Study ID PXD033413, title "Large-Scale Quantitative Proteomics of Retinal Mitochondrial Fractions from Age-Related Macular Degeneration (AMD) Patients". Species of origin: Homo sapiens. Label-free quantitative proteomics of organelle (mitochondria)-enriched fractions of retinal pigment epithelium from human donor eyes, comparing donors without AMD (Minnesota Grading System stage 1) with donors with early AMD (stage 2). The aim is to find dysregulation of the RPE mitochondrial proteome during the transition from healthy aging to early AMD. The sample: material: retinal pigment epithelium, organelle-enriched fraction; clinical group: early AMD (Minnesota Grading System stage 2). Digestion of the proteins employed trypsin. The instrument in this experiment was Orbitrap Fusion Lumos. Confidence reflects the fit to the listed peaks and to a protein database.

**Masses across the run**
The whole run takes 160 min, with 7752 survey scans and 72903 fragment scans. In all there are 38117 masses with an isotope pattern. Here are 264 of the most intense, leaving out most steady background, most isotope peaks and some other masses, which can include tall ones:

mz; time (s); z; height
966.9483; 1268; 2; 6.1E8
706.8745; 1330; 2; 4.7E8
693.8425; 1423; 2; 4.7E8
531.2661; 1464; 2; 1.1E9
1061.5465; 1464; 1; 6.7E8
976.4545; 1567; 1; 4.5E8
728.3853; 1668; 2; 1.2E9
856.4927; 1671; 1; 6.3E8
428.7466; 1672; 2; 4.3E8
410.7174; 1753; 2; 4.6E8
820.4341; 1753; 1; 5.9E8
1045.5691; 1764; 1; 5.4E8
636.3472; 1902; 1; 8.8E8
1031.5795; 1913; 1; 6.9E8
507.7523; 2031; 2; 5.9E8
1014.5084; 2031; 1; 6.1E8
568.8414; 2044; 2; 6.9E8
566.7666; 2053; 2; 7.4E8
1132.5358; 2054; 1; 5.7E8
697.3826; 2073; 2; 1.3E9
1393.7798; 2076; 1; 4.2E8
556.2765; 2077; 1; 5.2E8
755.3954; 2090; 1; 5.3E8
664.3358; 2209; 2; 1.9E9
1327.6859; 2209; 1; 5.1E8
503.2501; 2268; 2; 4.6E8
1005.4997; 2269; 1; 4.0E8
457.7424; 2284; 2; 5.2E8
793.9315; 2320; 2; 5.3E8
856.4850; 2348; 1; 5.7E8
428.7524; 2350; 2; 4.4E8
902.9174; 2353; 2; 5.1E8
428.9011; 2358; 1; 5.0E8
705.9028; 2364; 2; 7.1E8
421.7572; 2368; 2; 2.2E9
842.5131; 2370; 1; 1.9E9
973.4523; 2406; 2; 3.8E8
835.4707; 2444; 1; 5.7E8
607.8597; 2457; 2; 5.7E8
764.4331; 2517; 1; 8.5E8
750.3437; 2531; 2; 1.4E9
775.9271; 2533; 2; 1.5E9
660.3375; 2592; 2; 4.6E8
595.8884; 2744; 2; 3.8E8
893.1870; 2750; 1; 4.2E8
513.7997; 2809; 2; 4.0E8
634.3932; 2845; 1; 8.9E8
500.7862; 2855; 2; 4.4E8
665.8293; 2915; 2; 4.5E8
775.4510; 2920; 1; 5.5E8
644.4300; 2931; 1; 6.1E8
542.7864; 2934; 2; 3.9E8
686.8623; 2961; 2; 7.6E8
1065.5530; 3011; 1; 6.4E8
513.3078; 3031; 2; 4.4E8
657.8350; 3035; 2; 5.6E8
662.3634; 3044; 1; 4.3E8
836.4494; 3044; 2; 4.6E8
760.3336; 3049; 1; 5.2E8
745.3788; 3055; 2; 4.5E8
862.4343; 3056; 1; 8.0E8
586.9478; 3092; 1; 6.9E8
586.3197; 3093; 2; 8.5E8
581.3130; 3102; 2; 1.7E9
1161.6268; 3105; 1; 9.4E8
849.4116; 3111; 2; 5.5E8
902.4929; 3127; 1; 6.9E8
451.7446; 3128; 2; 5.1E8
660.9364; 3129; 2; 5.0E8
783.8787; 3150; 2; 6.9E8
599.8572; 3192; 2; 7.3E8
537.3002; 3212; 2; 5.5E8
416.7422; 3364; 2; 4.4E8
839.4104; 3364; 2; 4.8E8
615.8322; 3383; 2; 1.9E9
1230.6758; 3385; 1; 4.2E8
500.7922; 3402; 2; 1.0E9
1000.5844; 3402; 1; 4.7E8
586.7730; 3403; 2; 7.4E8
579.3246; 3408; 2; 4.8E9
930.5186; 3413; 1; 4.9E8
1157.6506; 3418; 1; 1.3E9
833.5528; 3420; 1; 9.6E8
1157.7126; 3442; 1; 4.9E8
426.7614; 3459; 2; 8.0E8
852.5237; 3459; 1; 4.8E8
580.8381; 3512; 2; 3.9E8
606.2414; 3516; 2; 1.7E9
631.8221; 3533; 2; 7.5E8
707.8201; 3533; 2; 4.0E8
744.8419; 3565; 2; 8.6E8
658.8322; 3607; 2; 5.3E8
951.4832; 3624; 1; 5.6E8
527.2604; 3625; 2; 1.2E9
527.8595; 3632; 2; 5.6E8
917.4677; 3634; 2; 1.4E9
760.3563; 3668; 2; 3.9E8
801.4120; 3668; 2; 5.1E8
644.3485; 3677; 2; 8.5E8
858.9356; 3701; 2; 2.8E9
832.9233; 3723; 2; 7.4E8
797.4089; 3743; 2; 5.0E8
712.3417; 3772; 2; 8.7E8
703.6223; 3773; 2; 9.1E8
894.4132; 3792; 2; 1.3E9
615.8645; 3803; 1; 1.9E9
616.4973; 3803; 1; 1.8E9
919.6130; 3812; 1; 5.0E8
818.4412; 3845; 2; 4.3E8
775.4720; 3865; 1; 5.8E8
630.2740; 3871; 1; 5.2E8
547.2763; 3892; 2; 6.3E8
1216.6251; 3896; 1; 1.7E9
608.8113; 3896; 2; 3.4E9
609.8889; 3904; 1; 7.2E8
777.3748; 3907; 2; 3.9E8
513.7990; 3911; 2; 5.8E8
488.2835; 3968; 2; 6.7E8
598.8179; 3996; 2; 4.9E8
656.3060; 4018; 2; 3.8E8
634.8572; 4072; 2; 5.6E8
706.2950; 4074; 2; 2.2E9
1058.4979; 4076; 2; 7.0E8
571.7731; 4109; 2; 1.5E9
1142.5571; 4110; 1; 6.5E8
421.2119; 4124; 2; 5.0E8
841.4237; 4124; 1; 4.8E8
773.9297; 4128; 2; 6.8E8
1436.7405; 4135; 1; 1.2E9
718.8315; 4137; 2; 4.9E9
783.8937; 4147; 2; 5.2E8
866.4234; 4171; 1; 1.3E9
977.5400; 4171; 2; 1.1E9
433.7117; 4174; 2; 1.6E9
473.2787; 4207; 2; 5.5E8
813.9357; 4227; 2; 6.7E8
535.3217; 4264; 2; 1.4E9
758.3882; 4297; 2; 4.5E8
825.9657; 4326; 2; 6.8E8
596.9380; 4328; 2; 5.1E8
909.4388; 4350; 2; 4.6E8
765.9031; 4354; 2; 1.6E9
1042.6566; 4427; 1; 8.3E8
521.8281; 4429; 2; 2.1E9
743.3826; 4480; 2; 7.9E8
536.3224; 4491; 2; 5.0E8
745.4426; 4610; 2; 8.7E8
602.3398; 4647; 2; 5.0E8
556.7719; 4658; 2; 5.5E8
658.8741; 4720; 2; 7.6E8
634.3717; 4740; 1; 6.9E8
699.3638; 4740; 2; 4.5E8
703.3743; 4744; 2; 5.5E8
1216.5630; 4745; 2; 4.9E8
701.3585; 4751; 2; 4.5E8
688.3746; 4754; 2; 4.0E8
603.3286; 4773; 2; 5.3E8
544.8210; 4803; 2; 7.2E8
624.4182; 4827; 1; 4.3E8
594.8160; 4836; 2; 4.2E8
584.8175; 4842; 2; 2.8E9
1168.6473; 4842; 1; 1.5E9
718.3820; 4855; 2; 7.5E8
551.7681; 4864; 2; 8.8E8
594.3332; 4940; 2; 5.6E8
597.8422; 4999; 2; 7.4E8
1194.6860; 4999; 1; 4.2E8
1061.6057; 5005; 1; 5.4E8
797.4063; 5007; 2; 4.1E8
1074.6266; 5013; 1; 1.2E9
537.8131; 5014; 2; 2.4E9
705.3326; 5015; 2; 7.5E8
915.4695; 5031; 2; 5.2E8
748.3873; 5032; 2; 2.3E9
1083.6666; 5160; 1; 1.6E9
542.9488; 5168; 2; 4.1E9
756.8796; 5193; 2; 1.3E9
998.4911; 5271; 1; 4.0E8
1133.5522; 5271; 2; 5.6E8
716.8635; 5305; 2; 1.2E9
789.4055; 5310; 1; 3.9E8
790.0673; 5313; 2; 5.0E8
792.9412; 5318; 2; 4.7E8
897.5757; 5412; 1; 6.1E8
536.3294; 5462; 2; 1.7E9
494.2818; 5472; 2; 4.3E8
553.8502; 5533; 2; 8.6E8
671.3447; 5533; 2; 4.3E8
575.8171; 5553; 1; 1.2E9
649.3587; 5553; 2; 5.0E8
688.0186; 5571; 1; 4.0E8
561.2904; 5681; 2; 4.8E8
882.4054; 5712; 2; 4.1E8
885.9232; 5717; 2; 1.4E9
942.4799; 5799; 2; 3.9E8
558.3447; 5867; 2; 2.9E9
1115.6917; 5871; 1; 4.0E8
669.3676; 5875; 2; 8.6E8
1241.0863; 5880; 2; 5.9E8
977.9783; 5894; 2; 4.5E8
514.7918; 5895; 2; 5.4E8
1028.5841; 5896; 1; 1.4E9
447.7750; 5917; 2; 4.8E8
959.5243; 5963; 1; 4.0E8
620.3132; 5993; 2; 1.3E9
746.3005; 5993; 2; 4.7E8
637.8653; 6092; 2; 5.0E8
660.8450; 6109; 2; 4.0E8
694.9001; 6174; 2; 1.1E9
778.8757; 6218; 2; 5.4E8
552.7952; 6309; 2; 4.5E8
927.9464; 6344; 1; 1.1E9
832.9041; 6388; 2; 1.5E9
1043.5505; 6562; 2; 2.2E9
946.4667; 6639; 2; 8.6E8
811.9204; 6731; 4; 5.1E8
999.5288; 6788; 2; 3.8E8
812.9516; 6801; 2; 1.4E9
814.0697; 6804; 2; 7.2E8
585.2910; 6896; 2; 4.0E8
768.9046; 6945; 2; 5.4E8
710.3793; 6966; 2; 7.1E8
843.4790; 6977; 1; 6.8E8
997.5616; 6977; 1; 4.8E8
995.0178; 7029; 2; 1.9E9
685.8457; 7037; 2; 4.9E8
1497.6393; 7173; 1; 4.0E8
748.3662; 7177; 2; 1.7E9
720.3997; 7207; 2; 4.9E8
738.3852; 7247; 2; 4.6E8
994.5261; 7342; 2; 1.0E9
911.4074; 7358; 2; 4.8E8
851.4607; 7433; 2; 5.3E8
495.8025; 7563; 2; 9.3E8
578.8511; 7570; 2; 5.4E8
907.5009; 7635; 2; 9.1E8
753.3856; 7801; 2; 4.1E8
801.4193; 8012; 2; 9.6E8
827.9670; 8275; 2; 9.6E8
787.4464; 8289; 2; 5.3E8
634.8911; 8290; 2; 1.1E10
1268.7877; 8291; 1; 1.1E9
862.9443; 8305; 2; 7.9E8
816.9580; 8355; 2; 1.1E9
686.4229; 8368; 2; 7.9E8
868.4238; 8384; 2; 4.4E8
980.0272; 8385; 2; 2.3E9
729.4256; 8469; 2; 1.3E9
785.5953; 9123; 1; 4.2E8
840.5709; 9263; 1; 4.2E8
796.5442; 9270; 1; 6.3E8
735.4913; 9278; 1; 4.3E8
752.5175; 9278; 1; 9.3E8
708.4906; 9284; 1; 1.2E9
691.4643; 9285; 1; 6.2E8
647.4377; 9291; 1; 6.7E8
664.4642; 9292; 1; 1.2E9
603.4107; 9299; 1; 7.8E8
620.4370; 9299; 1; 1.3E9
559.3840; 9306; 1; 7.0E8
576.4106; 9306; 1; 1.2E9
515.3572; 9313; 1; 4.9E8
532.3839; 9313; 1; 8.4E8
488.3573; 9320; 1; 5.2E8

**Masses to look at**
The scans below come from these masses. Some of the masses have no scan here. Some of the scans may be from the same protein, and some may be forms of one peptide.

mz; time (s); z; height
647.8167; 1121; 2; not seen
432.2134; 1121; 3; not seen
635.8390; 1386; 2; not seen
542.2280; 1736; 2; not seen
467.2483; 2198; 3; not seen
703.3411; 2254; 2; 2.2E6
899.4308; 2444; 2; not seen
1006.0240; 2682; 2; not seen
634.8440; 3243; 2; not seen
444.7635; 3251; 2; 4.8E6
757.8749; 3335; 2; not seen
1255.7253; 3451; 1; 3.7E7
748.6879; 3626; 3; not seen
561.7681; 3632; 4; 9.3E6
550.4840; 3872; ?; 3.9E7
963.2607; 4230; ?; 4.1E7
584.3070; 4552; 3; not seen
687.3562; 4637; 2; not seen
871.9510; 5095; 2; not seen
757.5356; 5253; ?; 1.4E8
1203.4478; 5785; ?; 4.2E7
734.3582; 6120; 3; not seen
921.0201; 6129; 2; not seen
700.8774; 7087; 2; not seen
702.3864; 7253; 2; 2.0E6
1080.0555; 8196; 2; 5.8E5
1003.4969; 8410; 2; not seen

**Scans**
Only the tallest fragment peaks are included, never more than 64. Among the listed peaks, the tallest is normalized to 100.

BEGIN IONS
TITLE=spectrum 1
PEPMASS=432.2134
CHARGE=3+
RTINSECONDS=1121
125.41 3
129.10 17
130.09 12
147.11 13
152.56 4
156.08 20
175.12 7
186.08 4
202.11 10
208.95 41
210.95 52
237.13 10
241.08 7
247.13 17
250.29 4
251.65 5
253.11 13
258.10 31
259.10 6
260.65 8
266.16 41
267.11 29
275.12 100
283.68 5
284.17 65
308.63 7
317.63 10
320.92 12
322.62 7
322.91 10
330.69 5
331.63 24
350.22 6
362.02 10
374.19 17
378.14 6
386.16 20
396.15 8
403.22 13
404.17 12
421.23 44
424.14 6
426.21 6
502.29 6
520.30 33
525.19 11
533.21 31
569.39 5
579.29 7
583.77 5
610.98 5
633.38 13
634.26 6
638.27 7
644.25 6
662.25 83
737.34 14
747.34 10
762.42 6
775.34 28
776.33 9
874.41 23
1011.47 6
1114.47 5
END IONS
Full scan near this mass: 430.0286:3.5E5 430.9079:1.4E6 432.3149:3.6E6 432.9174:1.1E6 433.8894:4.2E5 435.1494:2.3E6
Candidate: HHEEEIVHHK - 99%
Protein: ATPase inhibitor, mitochondrial (ATP5IF1, Q9UII2)
Peaks accounted for:
275.12,b2
662.25,b5
284.17,y2
421.23,y3
266.16,y2-H2O
520.30,y4
533.21,b4
267.11,b4++
775.34,b6
331.63,b5++
874.41,b7
386.16,b3-H2O
129.10,y1-H2O
374.19,int(VHH)
247.13,a2
633.38,y5
147.11,y1
403.22,y3-H2O
130.09,y1-NH3
404.17,b3
525.19,int(HEEE)
747.34,a6
237.13,int(VH)
396.15,int(HEE)
260.65,y4++
322.62,b5-H2O++
579.29,y9++
1011.47,b8
762.42,y6
426.21,precursor-H2O+++
350.22,int(IVH)
634.26,a5
502.29,y4-H2O
378.14,int(HEE-H2O)
644.25,b5-H2O

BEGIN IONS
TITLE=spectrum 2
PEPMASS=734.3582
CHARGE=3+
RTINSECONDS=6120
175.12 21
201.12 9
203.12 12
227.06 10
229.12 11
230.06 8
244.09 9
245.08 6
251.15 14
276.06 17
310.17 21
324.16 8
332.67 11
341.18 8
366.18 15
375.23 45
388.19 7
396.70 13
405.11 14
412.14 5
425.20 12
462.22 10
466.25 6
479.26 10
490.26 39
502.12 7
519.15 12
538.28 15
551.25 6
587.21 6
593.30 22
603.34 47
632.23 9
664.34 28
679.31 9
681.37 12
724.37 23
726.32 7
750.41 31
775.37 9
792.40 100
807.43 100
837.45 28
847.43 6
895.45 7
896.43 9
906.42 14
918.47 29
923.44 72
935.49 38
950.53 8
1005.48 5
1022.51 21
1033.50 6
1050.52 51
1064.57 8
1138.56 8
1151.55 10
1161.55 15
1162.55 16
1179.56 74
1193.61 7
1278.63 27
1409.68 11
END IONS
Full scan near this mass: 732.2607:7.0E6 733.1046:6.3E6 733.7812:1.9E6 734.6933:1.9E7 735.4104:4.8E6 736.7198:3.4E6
Candidate: LHDINAQMVEDQGFLDSLR - 99%
Protein: AP-2 complex subunit beta (AP2B1, P63010)
Peaks accounted for:
807.43,y7
792.40,b7
1179.56,y10
923.44,b8
1050.52,y9
603.34,y5
375.23,y3
490.26,y4
935.49,y8
750.41,y6
664.34,b6
1278.63,y11
593.30,b5
175.12,y1
1022.51,b9
1162.55,y10-H2O iso1
1161.55,y10-H2O
366.18,b3
251.15,b2
906.42,b8-NH3
396.70,b7++
1409.68,y12
229.12,int(DI)
332.67,b6++
479.26,b4
227.06,int(ED-H2O)
1151.55,b10
462.22,b8++
775.37,b7-NH3
244.09,int(DQ)
201.12,int(SL)
324.16,b6-NH3++
388.19,b7-NH3++
895.45,a8
245.08,int(ED)
1005.48,b9-NH3

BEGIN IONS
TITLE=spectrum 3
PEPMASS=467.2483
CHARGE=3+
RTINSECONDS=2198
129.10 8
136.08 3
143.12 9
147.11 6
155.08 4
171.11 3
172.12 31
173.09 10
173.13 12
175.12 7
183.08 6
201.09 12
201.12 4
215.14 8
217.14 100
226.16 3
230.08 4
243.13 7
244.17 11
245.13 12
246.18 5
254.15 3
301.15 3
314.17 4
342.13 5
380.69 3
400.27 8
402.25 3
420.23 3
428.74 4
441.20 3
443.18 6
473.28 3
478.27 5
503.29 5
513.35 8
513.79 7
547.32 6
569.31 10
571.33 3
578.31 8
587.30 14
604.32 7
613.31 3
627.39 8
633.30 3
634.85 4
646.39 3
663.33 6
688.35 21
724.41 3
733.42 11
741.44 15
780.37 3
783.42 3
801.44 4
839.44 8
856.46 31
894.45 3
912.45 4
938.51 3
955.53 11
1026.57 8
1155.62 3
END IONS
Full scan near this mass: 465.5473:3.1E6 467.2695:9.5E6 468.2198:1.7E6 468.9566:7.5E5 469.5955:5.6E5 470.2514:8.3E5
Candidate: MIEAVDNNLRPK - 99%
Protein: Anoctamin-6 (ANO6, Q4KMQ2)
Peaks accounted for:
217.14,a2
856.46,y7
741.44,y6
245.13,b2
201.09,int(EA)
955.53,y8
244.17,y2
569.31,y10-H2O++
173.09,int(EA-CO)
143.12,int(AV-CO)
400.27,y3
839.44,y7-NH3
513.35,y4
129.10,y1-H2O
1026.57,y9
215.14,int(IE-CO)
578.31,y10++
627.39,y5
243.13,int(IE)
513.79,y9++
183.08,int(EA-H2O)
147.11,y1
478.27,y8++
314.17,int(IEA)
634.85,y11++
428.74,y7++
230.08,int(DN)
724.41,y6-NH3
938.51,y8-NH3
171.11,int(AV)
226.16,y2-H2O
1155.62,y10

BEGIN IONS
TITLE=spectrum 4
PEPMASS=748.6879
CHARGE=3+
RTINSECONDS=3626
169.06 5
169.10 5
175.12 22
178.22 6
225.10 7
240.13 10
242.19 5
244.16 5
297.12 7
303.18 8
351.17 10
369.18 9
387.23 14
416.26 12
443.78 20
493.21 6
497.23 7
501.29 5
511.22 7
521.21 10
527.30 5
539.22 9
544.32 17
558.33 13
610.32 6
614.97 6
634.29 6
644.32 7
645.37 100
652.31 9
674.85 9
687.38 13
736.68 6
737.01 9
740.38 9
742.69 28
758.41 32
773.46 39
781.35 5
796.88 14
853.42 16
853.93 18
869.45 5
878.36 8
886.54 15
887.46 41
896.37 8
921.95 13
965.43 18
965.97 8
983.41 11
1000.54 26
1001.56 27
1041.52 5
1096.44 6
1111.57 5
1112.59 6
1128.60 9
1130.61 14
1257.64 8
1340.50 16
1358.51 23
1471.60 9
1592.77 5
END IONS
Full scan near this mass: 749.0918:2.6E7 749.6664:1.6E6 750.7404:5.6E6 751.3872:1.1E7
Candidate: EGQSHLEDSMEDLKTQLQR - 99%
Protein: Transmembrane and coiled-coil domains protein 2 (TMCC2, O75069)
Peaks accounted for:
645.37,y5
773.46,y6
742.69,precursor-H2O+++
1358.51,b12
175.12,y1
443.78,y7++
853.93,y14++ iso1
544.32,y4
853.42,y14++
1340.50,b12-H2O
886.54,y7
387.23,y6++
1130.61,y9
796.88,y13++
921.95,y15++
416.26,y3
983.41,b9
521.21,b5-H2O
652.31,b6
674.85,y11++
539.22,b5
1471.60,b13
896.37,b8
878.36,b8-H2O
303.18,y2
297.12,b3-H2O
511.22,a5
225.10,int(SH)
1096.44,b10-H2O
634.29,b6-H2O
242.19,int(LK)
781.35,b7
169.06,b2-H2O
501.29,y8++
1592.77,y13
527.30,y4-NH3

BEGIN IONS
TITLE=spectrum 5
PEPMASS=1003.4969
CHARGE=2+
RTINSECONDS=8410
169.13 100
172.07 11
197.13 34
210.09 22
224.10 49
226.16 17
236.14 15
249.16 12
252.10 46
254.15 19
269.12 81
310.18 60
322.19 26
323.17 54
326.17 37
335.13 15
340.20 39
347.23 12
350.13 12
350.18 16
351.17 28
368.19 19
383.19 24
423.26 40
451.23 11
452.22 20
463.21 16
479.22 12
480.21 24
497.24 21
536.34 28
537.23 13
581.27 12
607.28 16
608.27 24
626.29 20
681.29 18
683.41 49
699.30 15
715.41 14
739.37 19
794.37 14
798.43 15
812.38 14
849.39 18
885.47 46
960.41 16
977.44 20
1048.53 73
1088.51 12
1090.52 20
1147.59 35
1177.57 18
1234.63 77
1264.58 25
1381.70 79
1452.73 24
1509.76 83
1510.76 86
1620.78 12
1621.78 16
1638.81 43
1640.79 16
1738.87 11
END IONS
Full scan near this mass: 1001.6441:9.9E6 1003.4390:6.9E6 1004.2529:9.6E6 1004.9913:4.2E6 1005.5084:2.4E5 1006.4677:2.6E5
Candidate: NGPVEGAFSVYSDFLLYK - 99%
Protein: Cathepsin B (CTSB, P07858)
Peaks accounted for:
169.13,int(PV-CO)
1510.76,y13 iso1
1509.76,y13
269.12,b3
1381.70,y11
1234.63,y10
1048.53,y8
310.18,y2
683.41,y5
885.47,y7
252.10,b3-NH3
1638.81,y14
423.26,y3
340.20,a4
326.17,int(PVE)
1147.59,y9
197.13,int(PV)
536.34,y4
351.17,b4-NH3
480.21,b5-NH3
1452.73,y12
608.27,b7-NH3
383.19,int(GPVE)
497.24,b5
254.15,int(GPV)
368.19,b4
1621.78,y14-NH3
350.18,b4-H2O
607.28,b7-H2O
798.43,y6
537.23,b6-NH3
350.13,int(SDF)
479.22,b5-H2O
1620.78,y14-H2O
172.07,b2

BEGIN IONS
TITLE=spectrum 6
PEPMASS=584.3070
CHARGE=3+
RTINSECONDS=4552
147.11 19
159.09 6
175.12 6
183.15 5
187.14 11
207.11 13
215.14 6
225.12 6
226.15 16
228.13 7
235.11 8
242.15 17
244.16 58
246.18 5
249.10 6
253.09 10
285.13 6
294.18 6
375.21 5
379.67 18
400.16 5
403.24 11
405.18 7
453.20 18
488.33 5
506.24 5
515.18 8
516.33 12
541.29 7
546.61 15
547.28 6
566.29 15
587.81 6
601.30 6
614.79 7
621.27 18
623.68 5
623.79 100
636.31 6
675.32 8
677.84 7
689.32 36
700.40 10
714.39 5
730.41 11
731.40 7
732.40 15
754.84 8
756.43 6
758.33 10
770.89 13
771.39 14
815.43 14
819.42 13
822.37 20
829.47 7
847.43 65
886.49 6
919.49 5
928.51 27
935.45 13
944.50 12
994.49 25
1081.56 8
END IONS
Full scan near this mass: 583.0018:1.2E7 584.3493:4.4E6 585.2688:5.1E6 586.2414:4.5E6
Candidate: IPSVSWHDVGGLQEVK - 90%
Protein: Peroxisomal ATPase PEX6 (PEX6, Q13608)
Peaks accounted for:
147.11,y1
546.61,y15+++
771.39,y14++ iso1
770.89,y14++
819.42,y15++
944.50,y9
730.41,y7
1081.56,y10
829.47,y8
541.29,y10++
677.84,y12++
159.09,W immonium
183.15,a2
246.18,y2
Likely co-fragmented peptide: RVFITDDFHDMMPK (3+, m/z 584.61): y2 244.16, y3 375.21, b3 403.24, y4 506.24, b4 516.33, y5 621.27, b6 732.40, y6 758.33, b7 847.43, b8 994.49

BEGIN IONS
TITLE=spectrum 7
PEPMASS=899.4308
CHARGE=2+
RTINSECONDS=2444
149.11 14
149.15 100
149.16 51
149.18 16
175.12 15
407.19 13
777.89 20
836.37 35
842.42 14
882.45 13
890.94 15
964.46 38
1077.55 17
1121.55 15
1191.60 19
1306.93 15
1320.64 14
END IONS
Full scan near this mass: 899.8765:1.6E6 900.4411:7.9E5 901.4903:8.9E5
Candidate: DKYAENLKGESAMWR - 99%
Protein: Golgin subfamily A member 2 (GOLGA2, Q08379)
Peaks accounted for:
964.46,y8
836.37,y7
1191.60,y10
1077.55,y9
175.12,y1
1320.64,y11
407.19,b3

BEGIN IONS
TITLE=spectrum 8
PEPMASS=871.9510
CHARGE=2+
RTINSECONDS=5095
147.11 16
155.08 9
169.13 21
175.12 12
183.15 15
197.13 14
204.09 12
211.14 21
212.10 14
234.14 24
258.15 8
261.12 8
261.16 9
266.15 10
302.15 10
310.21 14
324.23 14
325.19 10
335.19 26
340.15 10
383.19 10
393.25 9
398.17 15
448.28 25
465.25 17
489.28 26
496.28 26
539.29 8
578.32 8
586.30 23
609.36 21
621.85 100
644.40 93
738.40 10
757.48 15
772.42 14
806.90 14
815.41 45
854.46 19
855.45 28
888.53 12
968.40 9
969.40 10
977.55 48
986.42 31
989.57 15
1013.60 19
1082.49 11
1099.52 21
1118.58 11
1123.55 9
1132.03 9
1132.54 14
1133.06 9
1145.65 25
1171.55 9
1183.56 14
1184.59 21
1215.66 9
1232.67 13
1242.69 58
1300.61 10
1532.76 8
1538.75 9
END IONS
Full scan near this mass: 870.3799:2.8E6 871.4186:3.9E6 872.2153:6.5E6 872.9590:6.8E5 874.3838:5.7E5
Candidate: IPNGENETMIPVLTSK - 99%
Protein: Calcium-transporting ATPase type 2C member 1 (ATP2C1, P98194)
Peaks accounted for:
644.40,y6
815.41,y15++
986.42,b9
335.19,y3
448.28,y4
234.14,y2
1099.52,b10
211.14,b2
147.11,y1
183.15,a2
989.57,y9
757.48,y7
398.17,int(PNGE)
806.90,y15-NH3++
310.21,int(IPV)
1232.67,y11
888.53,y8
1082.49,b10-NH3
969.40,b9-NH3
325.19,b3
968.40,b9-H2O
1532.76,y14

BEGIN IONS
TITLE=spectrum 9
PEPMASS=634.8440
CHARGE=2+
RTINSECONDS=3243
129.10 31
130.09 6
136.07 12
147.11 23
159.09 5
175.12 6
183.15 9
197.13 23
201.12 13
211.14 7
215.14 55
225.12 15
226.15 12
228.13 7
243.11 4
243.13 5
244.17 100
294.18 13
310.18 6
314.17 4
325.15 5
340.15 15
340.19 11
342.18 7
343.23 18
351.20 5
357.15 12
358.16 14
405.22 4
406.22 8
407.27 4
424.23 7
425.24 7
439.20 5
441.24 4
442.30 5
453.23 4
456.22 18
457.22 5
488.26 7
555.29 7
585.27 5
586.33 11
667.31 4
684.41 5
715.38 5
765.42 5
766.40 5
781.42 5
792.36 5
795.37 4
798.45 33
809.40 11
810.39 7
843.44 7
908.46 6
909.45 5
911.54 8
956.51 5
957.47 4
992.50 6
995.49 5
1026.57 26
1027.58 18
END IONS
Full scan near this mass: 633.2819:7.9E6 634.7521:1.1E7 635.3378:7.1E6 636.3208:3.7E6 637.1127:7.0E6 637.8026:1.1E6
Candidate: ELDINNQVVPK - 99%
Protein: Protein GOLM2 (GOLM2, Q6P4E1)
Peaks accounted for:
244.17,y2
215.14,a2
798.45,y7
129.10,y1-H2O
1026.57,y9
197.13,int(VP)
147.11,y1
456.22,int(NNQV)
343.23,y3
340.15,b3-H2O
225.12,b2-H2O
358.16,b3
357.15,int(NNQ)
226.15,y2-H2O
911.54,y8
342.18,int(INN)
228.13,int(IN)
908.46,b8-H2O
130.09,y1-NH3
684.41,y6
243.13,b2
781.42,y7-NH3
442.30,y4
909.45,b8-NH3
453.23,b4-H2O
441.24,int(NQVV)
243.11,int(NQ)

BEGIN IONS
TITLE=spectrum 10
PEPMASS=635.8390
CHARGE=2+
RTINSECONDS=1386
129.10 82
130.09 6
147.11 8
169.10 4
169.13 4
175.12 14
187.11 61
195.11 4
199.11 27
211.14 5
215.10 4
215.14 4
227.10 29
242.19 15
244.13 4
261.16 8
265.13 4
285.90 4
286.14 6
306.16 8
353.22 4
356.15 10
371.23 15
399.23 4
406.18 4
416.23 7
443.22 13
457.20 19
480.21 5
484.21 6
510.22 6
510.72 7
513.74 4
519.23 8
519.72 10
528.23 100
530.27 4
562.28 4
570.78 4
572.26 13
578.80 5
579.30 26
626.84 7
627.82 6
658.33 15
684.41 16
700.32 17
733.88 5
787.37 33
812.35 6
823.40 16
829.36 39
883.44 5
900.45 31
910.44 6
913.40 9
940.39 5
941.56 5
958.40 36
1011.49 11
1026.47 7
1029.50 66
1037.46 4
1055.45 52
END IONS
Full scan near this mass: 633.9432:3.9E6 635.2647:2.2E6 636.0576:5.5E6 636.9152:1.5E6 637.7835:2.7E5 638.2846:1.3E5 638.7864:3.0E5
Candidate: LKEIEQNGPSR - 99%
Protein: Transmembrane and coiled-coil domains protein 2 (TMCC2, O75069)
Peaks accounted for:
1029.50,y9
787.37,y7
900.45,y8
579.30,y10++
242.19,b2
371.23,b3
658.33,y6
175.12,y1
1011.49,y9-H2O
626.84,precursor-H2O++
416.23,y4
570.78,y10-NH3++
530.27,y5
353.22,b3-H2O
Likely co-fragmented peptide: DVPEEQEHMR (2+, m/z 635.28): b2 215.10, y2 306.16, y3 443.22, y4 572.26, y5 700.32, y6 829.36, y7 958.40, y8 1055.45

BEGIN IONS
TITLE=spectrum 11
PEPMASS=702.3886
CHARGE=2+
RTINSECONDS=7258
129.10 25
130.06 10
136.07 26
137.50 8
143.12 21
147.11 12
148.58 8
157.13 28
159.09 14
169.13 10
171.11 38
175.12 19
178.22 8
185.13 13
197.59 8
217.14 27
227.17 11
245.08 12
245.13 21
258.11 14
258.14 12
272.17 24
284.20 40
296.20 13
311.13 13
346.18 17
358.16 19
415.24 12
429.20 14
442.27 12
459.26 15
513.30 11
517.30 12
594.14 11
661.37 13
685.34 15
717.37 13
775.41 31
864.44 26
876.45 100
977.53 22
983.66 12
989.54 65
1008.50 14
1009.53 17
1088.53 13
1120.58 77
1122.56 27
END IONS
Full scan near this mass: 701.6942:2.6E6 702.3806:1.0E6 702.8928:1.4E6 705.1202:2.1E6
Candidate: VAIMITNFELPR - 99%
Protein: Anoctamin-6 (ANO6, Q4KMQ2)
Peaks accounted for:
876.45,y7
1120.58,y9
989.54,y8
284.20,b3
171.11,b2
775.41,y6
157.13,int(AI-CO)
217.14,int(IM-CO)
272.17,y2
245.13,int(IM)
143.12,a2
175.12,y1
346.18,int(MIT)
459.26,int(IMIT)
661.37,y5
185.13,int(AI)
415.24,b4

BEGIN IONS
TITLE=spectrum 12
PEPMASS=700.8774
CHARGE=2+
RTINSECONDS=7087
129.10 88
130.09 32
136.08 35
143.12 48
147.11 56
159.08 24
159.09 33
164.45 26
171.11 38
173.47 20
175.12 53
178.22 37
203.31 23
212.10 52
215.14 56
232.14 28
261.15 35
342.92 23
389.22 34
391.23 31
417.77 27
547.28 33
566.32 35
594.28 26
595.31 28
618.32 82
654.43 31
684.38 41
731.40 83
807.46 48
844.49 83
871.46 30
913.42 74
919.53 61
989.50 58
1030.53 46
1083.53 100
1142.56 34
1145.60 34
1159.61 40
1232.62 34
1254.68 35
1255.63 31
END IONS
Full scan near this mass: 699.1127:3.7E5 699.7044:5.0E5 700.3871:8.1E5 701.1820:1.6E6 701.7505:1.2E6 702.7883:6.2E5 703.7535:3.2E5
Candidate: unassigned
A peptide near this m/z would explain some peaks: AVSDWLIASVEGR (2+, m/z 701.87): b2 171.11, y1 175.12, y2 232.14, y5 547.28, y6 618.32, y7 731.40, y8 844.49, y11 1232.62

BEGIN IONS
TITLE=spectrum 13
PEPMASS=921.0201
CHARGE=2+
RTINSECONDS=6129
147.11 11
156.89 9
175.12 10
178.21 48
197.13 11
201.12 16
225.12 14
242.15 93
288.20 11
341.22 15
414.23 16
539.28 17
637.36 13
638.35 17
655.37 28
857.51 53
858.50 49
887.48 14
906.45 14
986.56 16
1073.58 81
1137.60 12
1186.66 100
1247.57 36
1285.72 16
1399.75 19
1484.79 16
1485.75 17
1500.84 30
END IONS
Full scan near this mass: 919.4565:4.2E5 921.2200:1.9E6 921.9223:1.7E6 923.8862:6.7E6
Candidate: LQVTNVLSQ[Deamidated]PLTQATVK - 75% or LQVTNVLSQPLTQ[Deamidated]ATVK - 20%
Protein: Dolichyl-diphosphooligosaccharide--protein glycosyltransferase subunit 2 (RPN2, P04844)
Peaks accounted for (top candidate):
1186.66,y11
242.15,b2
1073.58,y10
857.51,y8
1500.84,y14
655.37,b6
1399.75,y13
539.28,b5-NH3
638.35,b6-NH3
201.12,int(VT)
1285.72,y12
414.23,int(VTNV)
986.56,y9
341.22,b3
225.12,b2-NH3
637.36,b6-H2O
147.11,y1

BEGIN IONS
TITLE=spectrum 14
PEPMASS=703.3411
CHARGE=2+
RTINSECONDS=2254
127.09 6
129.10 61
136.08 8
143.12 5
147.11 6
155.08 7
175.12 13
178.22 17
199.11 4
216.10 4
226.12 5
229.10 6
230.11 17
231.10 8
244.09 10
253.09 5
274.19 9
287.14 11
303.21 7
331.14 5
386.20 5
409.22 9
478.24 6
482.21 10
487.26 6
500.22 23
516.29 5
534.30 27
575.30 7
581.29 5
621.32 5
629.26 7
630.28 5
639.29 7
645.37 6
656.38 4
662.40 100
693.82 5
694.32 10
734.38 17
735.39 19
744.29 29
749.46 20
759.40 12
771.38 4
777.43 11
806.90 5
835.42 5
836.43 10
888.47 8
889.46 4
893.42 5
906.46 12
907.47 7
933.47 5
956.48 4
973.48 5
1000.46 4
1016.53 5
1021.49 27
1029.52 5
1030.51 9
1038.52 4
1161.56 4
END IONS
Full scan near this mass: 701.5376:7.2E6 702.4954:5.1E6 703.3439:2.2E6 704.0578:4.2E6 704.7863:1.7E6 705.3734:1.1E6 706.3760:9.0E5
Candidate: C[Pyro-carbamidomethyl]LKDEDPYVRK - 75% or anything else - 25%
Protein: AP-2 complex subunit beta (AP2B1, P63010) (or a close relative), if the peptide is right
Peaks accounted for:
662.40,y5
129.10,y1-H2O
744.29,b6
1021.49,y8
500.22,b4
777.43,y6
482.21,b4-H2O
136.08,Y immonium
303.21,y2
575.30,y9++
629.26,b5
645.37,y5-NH3
147.11,y1
229.10,a2
516.29,int(PYVR)

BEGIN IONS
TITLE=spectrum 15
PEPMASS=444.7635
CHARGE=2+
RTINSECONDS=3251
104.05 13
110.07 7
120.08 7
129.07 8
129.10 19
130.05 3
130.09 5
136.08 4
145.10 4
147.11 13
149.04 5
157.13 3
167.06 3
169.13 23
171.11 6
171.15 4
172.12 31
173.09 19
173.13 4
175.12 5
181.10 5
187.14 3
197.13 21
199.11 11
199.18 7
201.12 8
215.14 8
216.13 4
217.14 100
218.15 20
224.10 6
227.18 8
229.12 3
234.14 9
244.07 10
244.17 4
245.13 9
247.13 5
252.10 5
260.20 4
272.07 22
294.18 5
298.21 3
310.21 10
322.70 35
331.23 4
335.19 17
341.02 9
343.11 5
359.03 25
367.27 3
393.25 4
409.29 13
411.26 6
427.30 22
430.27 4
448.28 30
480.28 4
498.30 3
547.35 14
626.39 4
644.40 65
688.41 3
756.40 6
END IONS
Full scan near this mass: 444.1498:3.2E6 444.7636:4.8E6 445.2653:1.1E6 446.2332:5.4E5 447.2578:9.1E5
Relative to scan 8, this peptide measures about 854.38 Da lighter. Shared peaks include that scan's y1, y2, y3, y4 and y6.
Candidate: MIPVLTSK - 99%
Protein: Calcium-transporting ATPase type 2C member 1 (ATP2C1, P98194)
Peaks accounted for:
217.14,a2
644.40,y6
322.70,y6++
448.28,y4
169.13,int(PV-CO)
197.13,int(PV)
129.10,y1-H2O
335.19,y3
547.35,y5
147.11,y1
104.05,M immonium
310.21,int(IPV)
245.13,b2
234.14,y2
215.14,int(LT)
411.26,int(PVLT)
130.09,y1-NH3
430.27,y4-H2O
626.39,y6-H2O
216.13,y2-H2O
187.14,int(LT-CO)
498.30,int(PVLTS)

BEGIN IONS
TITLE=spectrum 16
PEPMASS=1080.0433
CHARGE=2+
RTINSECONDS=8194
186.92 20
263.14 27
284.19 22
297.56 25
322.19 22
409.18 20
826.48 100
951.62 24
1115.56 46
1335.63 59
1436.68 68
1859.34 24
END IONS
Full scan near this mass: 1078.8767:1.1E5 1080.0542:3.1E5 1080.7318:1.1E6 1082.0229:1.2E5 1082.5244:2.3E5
Candidate: YVFSLLTGYC[Carbamidomethyl]EPPTGVSLR - 90%
Protein: Cytochrome c1, heme protein, mitochondrial (CYC1, P08574)
Peaks accounted for:
826.48,y8
1436.68,y13
1335.63,y12
1115.56,y10
263.14,b2

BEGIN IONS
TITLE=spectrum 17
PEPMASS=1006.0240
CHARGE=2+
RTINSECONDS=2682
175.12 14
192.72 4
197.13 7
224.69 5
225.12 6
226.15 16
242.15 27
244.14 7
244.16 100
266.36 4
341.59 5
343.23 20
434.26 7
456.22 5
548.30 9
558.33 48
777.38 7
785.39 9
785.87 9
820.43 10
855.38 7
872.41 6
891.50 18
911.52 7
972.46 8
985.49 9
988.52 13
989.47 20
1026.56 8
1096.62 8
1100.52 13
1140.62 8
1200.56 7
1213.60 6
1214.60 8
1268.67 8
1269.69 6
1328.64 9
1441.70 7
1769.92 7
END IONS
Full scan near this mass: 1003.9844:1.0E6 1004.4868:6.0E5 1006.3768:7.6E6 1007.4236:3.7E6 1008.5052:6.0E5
Against scan 9, this peptide measures about 742.36 Da heavier. Shared peaks include scan 9's y2, y3, y8 and y9. Shifted by that mass: that scan's b2 to 985.49 (b9 here), b3 to 1100.52 (b10 here).
Candidate: IQSNDGKELDINNQVVPK - 99%
Protein: Protein GOLM2 (GOLM2, Q6P4E1)
Peaks accounted for:
244.16,y2
242.15,b2
343.23,y3
226.15,y2-H2O
1100.52,b10
985.49,b9
1026.56,y9
1268.67,y11
1214.60,b11 iso1
1769.92,y16
911.52,y8
855.38,b8-NH3
197.13,int(VP)
1441.70,b13
1213.60,b11
872.41,b8
225.12,b2-NH3
456.22,int(NNQV)

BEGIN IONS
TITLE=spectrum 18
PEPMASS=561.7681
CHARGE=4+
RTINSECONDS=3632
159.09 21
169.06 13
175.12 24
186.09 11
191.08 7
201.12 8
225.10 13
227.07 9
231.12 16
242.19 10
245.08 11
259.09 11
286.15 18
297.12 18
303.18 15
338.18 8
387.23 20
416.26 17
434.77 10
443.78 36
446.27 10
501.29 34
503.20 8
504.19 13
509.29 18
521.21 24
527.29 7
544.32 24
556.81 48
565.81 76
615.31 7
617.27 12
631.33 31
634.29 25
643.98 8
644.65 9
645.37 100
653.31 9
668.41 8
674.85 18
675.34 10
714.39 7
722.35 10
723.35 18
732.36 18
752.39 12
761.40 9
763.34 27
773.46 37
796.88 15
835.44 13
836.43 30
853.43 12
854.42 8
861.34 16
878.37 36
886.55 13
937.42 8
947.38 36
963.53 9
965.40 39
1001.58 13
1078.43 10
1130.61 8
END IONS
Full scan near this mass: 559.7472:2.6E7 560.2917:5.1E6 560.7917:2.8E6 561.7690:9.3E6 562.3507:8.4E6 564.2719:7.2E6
The same neutral mass as scan 4, at another charge and at about the same time. Recurring here: that scan's y6++, y7, y7++, y8++, y9, y11++, y13++ and y14++.
Candidate: EGQSHLEDSMEDLKTQLQR - 99%
Protein: Transmembrane and coiled-coil domains protein 2 (TMCC2, O75069)
Peaks accounted for:
645.37,y5
565.81,y9++
556.81,y9-H2O++
965.40,b9-H2O
773.46,y6
443.78,y7++
878.37,b8-H2O
501.29,y8++
631.33,y10++
763.34,b7-H2O
634.29,b6-H2O
175.12,y1
544.32,y4
521.21,b5-H2O
387.23,y6++
297.12,b3-H2O
674.85,y11++
286.15,y2-NH3
732.36,y12++
723.35,y12-H2O++
416.26,y3
796.88,y13++
303.18,y2
886.55,y7
225.10,int(SH)
1001.58,y8
169.06,b2-H2O
853.43,y14++
186.09,int(GQ)
245.08,int(ED)
434.77,y7-H2O++
242.19,int(LK)
227.07,int(ED-H2O)
643.98,y16+++
1130.61,y9
338.18,int(SHL)
527.29,y4-NH3

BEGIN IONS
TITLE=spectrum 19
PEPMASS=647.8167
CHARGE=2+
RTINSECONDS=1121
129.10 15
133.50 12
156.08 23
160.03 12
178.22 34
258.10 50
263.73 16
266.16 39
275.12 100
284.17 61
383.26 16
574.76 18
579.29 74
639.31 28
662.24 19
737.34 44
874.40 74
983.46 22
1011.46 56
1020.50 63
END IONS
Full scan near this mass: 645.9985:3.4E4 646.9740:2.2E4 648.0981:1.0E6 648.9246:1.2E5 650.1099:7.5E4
The same neutral mass as scan 1, at another charge and at about the same time. Shared peaks include scan 1's b2, b5, b7, b8, y2 and y9++.
Candidate: HHEEEIVHHK - 99%
Protein: ATPase inhibitor, mitochondrial (ATP5IF1, Q9UII2)
Peaks accounted for:
275.12,b2
874.40,b7
579.29,y9++
1020.50,y8
284.17,y2
1011.46,b8
266.16,y2-H2O
639.31,precursor-NH3++
983.46,a8
662.24,b5
574.76,b9++
129.10,y1-H2O

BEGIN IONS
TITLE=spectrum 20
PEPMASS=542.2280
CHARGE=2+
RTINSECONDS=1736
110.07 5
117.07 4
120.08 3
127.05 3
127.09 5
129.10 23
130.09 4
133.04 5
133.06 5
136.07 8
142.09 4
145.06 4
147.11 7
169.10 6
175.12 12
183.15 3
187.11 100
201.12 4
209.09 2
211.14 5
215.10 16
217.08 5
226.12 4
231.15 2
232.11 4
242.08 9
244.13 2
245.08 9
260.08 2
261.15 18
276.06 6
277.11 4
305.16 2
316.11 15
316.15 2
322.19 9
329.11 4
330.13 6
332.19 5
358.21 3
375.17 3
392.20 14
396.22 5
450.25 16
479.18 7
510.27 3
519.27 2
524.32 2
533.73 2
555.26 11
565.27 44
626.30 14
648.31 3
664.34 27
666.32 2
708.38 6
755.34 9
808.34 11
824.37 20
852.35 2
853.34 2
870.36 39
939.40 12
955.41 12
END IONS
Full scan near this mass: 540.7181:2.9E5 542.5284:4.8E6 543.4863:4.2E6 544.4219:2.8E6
Candidate: GSDC[Carbamidomethyl]VDQFR - 99%
Protein: Mitochondrial intermembrane space import and assembly protein 40 (CHCHD4, Q8N4Q1)
Peaks accounted for:
565.27,y4
664.34,y5
824.37,y6
450.25,y3
175.12,y1
939.40,y7
322.19,y2
242.08,b3-H2O
133.04,C(cam) immonium
145.06,b2
117.07,a2
127.05,b2-H2O
120.08,F immonium
305.16,y2-NH3
260.08,b3
Likely co-fragmented peptide: DVDEAYMNK (2+, m/z 542.73): y1 147.11, b2 215.10, y2 261.15, b3 330.13, y3 392.20, y4 555.26, y5 626.30, y6 755.34, y7 870.36

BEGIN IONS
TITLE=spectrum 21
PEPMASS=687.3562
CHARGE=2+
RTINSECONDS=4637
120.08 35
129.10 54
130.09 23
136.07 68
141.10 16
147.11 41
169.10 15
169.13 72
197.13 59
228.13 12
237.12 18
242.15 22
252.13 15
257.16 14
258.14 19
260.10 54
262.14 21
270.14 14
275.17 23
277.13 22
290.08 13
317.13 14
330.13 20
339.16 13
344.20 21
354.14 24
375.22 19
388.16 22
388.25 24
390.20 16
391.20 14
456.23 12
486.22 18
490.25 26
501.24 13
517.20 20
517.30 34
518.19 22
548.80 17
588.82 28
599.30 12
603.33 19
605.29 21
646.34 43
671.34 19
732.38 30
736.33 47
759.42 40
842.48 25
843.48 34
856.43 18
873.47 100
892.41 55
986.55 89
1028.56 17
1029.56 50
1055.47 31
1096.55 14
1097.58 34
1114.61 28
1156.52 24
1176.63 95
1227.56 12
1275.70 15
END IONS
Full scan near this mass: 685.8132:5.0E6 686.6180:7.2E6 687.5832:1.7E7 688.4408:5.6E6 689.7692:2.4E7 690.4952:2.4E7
Candidate: AGMQLNLEELQK - 99%
Protein: Golgin subfamily A member 2 (GOLGA2, Q08379)
Peaks accounted for:
873.47,y7
986.55,y8
129.10,y1-H2O
260.10,b3
646.34,y5
147.11,y1
759.42,y6
517.30,y4
1097.58,y9-NH3
1114.61,y9
388.25,y3
130.09,y1-NH3
275.17,y2
388.16,b4
258.14,y2-NH3
486.22,int(NLEE)
856.43,y7-NH3
548.80,y9-H2O++
257.16,y2-H2O
317.13,int(GMQ)
501.24,b5

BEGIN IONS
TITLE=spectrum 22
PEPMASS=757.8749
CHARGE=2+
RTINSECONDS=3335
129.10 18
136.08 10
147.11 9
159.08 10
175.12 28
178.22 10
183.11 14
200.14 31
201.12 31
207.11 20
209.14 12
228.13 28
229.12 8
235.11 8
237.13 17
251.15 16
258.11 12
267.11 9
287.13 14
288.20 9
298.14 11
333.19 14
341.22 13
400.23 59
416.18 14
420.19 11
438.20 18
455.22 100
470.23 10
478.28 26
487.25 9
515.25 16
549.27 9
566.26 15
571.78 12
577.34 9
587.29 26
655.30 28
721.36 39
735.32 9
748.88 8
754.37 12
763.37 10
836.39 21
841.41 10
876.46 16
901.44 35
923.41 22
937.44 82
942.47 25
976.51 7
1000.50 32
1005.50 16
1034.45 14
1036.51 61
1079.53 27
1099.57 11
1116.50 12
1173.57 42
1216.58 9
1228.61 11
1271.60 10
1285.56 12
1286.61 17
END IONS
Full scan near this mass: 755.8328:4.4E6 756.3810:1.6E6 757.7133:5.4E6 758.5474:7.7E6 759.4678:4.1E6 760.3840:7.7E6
Candidate: TGQEVVFVAEPD[Dehydrated]NK - 85% or anything else - 15%
Protein: Dolichyl-diphosphooligosaccharide--protein glycosyltransferase subunit 2 (RPN2, P04844)
Peaks accounted for:
455.22,y4
901.44,y8
1000.50,y9
655.30,y6
129.10,y1-H2O
438.20,y4-NH3
515.25,b5
566.26,y5-H2O
416.18,b4
287.13,b3
754.37,y7
1228.61,y11
298.14,int(AEP)
1099.57,y10
159.08,b2
487.25,a5
147.11,y1

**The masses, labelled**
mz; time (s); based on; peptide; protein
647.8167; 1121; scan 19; HHEEEIVHHK; ATP5IF1
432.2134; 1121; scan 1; HHEEEIVHHK; ATP5IF1
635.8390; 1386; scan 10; LKEIEQNGPSR; TMCC2
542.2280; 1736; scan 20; GSDC[Carbamidomethyl]VDQFR; CHCHD4
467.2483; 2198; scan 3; MIEAVDNNLRPK; ANO6
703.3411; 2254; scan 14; C[Pyro-carbamidomethyl]LKDEDPYVRK (uncertain); AP2B1 (or a close relative), if the peptide is right
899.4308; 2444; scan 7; DKYAENLKGESAMWR; GOLGA2
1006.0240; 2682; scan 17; IQSNDGKELDINNQVVPK; GOLM2
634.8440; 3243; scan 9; ELDINNQVVPK; GOLM2
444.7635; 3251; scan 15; MIPVLTSK; ATP2C1
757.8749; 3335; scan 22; TGQEVVFVAEPD[Dehydrated]NK; RPN2
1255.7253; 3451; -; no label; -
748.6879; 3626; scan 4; EGQSHLEDSMEDLKTQLQR; TMCC2
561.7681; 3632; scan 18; EGQSHLEDSMEDLKTQLQR; TMCC2
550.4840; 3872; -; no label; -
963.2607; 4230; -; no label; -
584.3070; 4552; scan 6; IPSVSWHDVGGLQEVK; PEX6
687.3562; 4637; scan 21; AGMQLNLEELQK; GOLGA2
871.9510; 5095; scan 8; IPNGENETMIPVLTSK; ATP2C1
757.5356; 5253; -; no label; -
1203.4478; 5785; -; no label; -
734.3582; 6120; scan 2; LHDINAQMVEDQGFLDSLR; AP2B1
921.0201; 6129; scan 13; LQVTNVLSQ[Deamidated]PLTQATVK (site uncertain); RPN2
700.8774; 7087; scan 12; no label; -
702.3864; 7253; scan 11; VAIMITNFELPR; ANO6
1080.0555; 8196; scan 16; YVFSLLTGYC[Carbamidomethyl]EPPTGVSLR; CYC1
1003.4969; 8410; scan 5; NGPVEGAFSVYSDFLLYK; CTSB

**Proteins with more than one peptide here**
- Scans 3 and 11: 2 peptides of Anoctamin-6 (ANO6, Q4KMQ2). These scans cover residues 530-541 and 897-908 of its 910 residues.
- Scans 4, 10 and 18: 2 peptides of Transmembrane and coiled-coil domains protein 2 (TMCC2, O75069). These scans cover residues 361-371 and 528-546 of its 709 residues.
- Scans 7 and 21: 2 peptides of Golgin subfamily A member 2 (GOLGA2, Q08379). These scans cover residues 329-340 and 394-408 of its 1002 residues.
- Scans 8 and 15: 2 peptides of Calcium-transporting ATPase type 2C member 1 (ATP2C1, P98194). These scans cover residues 9-24 of its 919 residues.
- Scans 9 and 17: 2 peptides of Protein GOLM2 (GOLM2, Q6P4E1). These scans cover residues 198-215 of its 436 residues.
- Scans 13 and 22: 2 peptides of Dolichyl-diphosphooligosaccharide--protein glycosyltransferase subunit 2 (RPN2, P04844). These scans cover residues 290-306 and 443-456 of its 631 residues.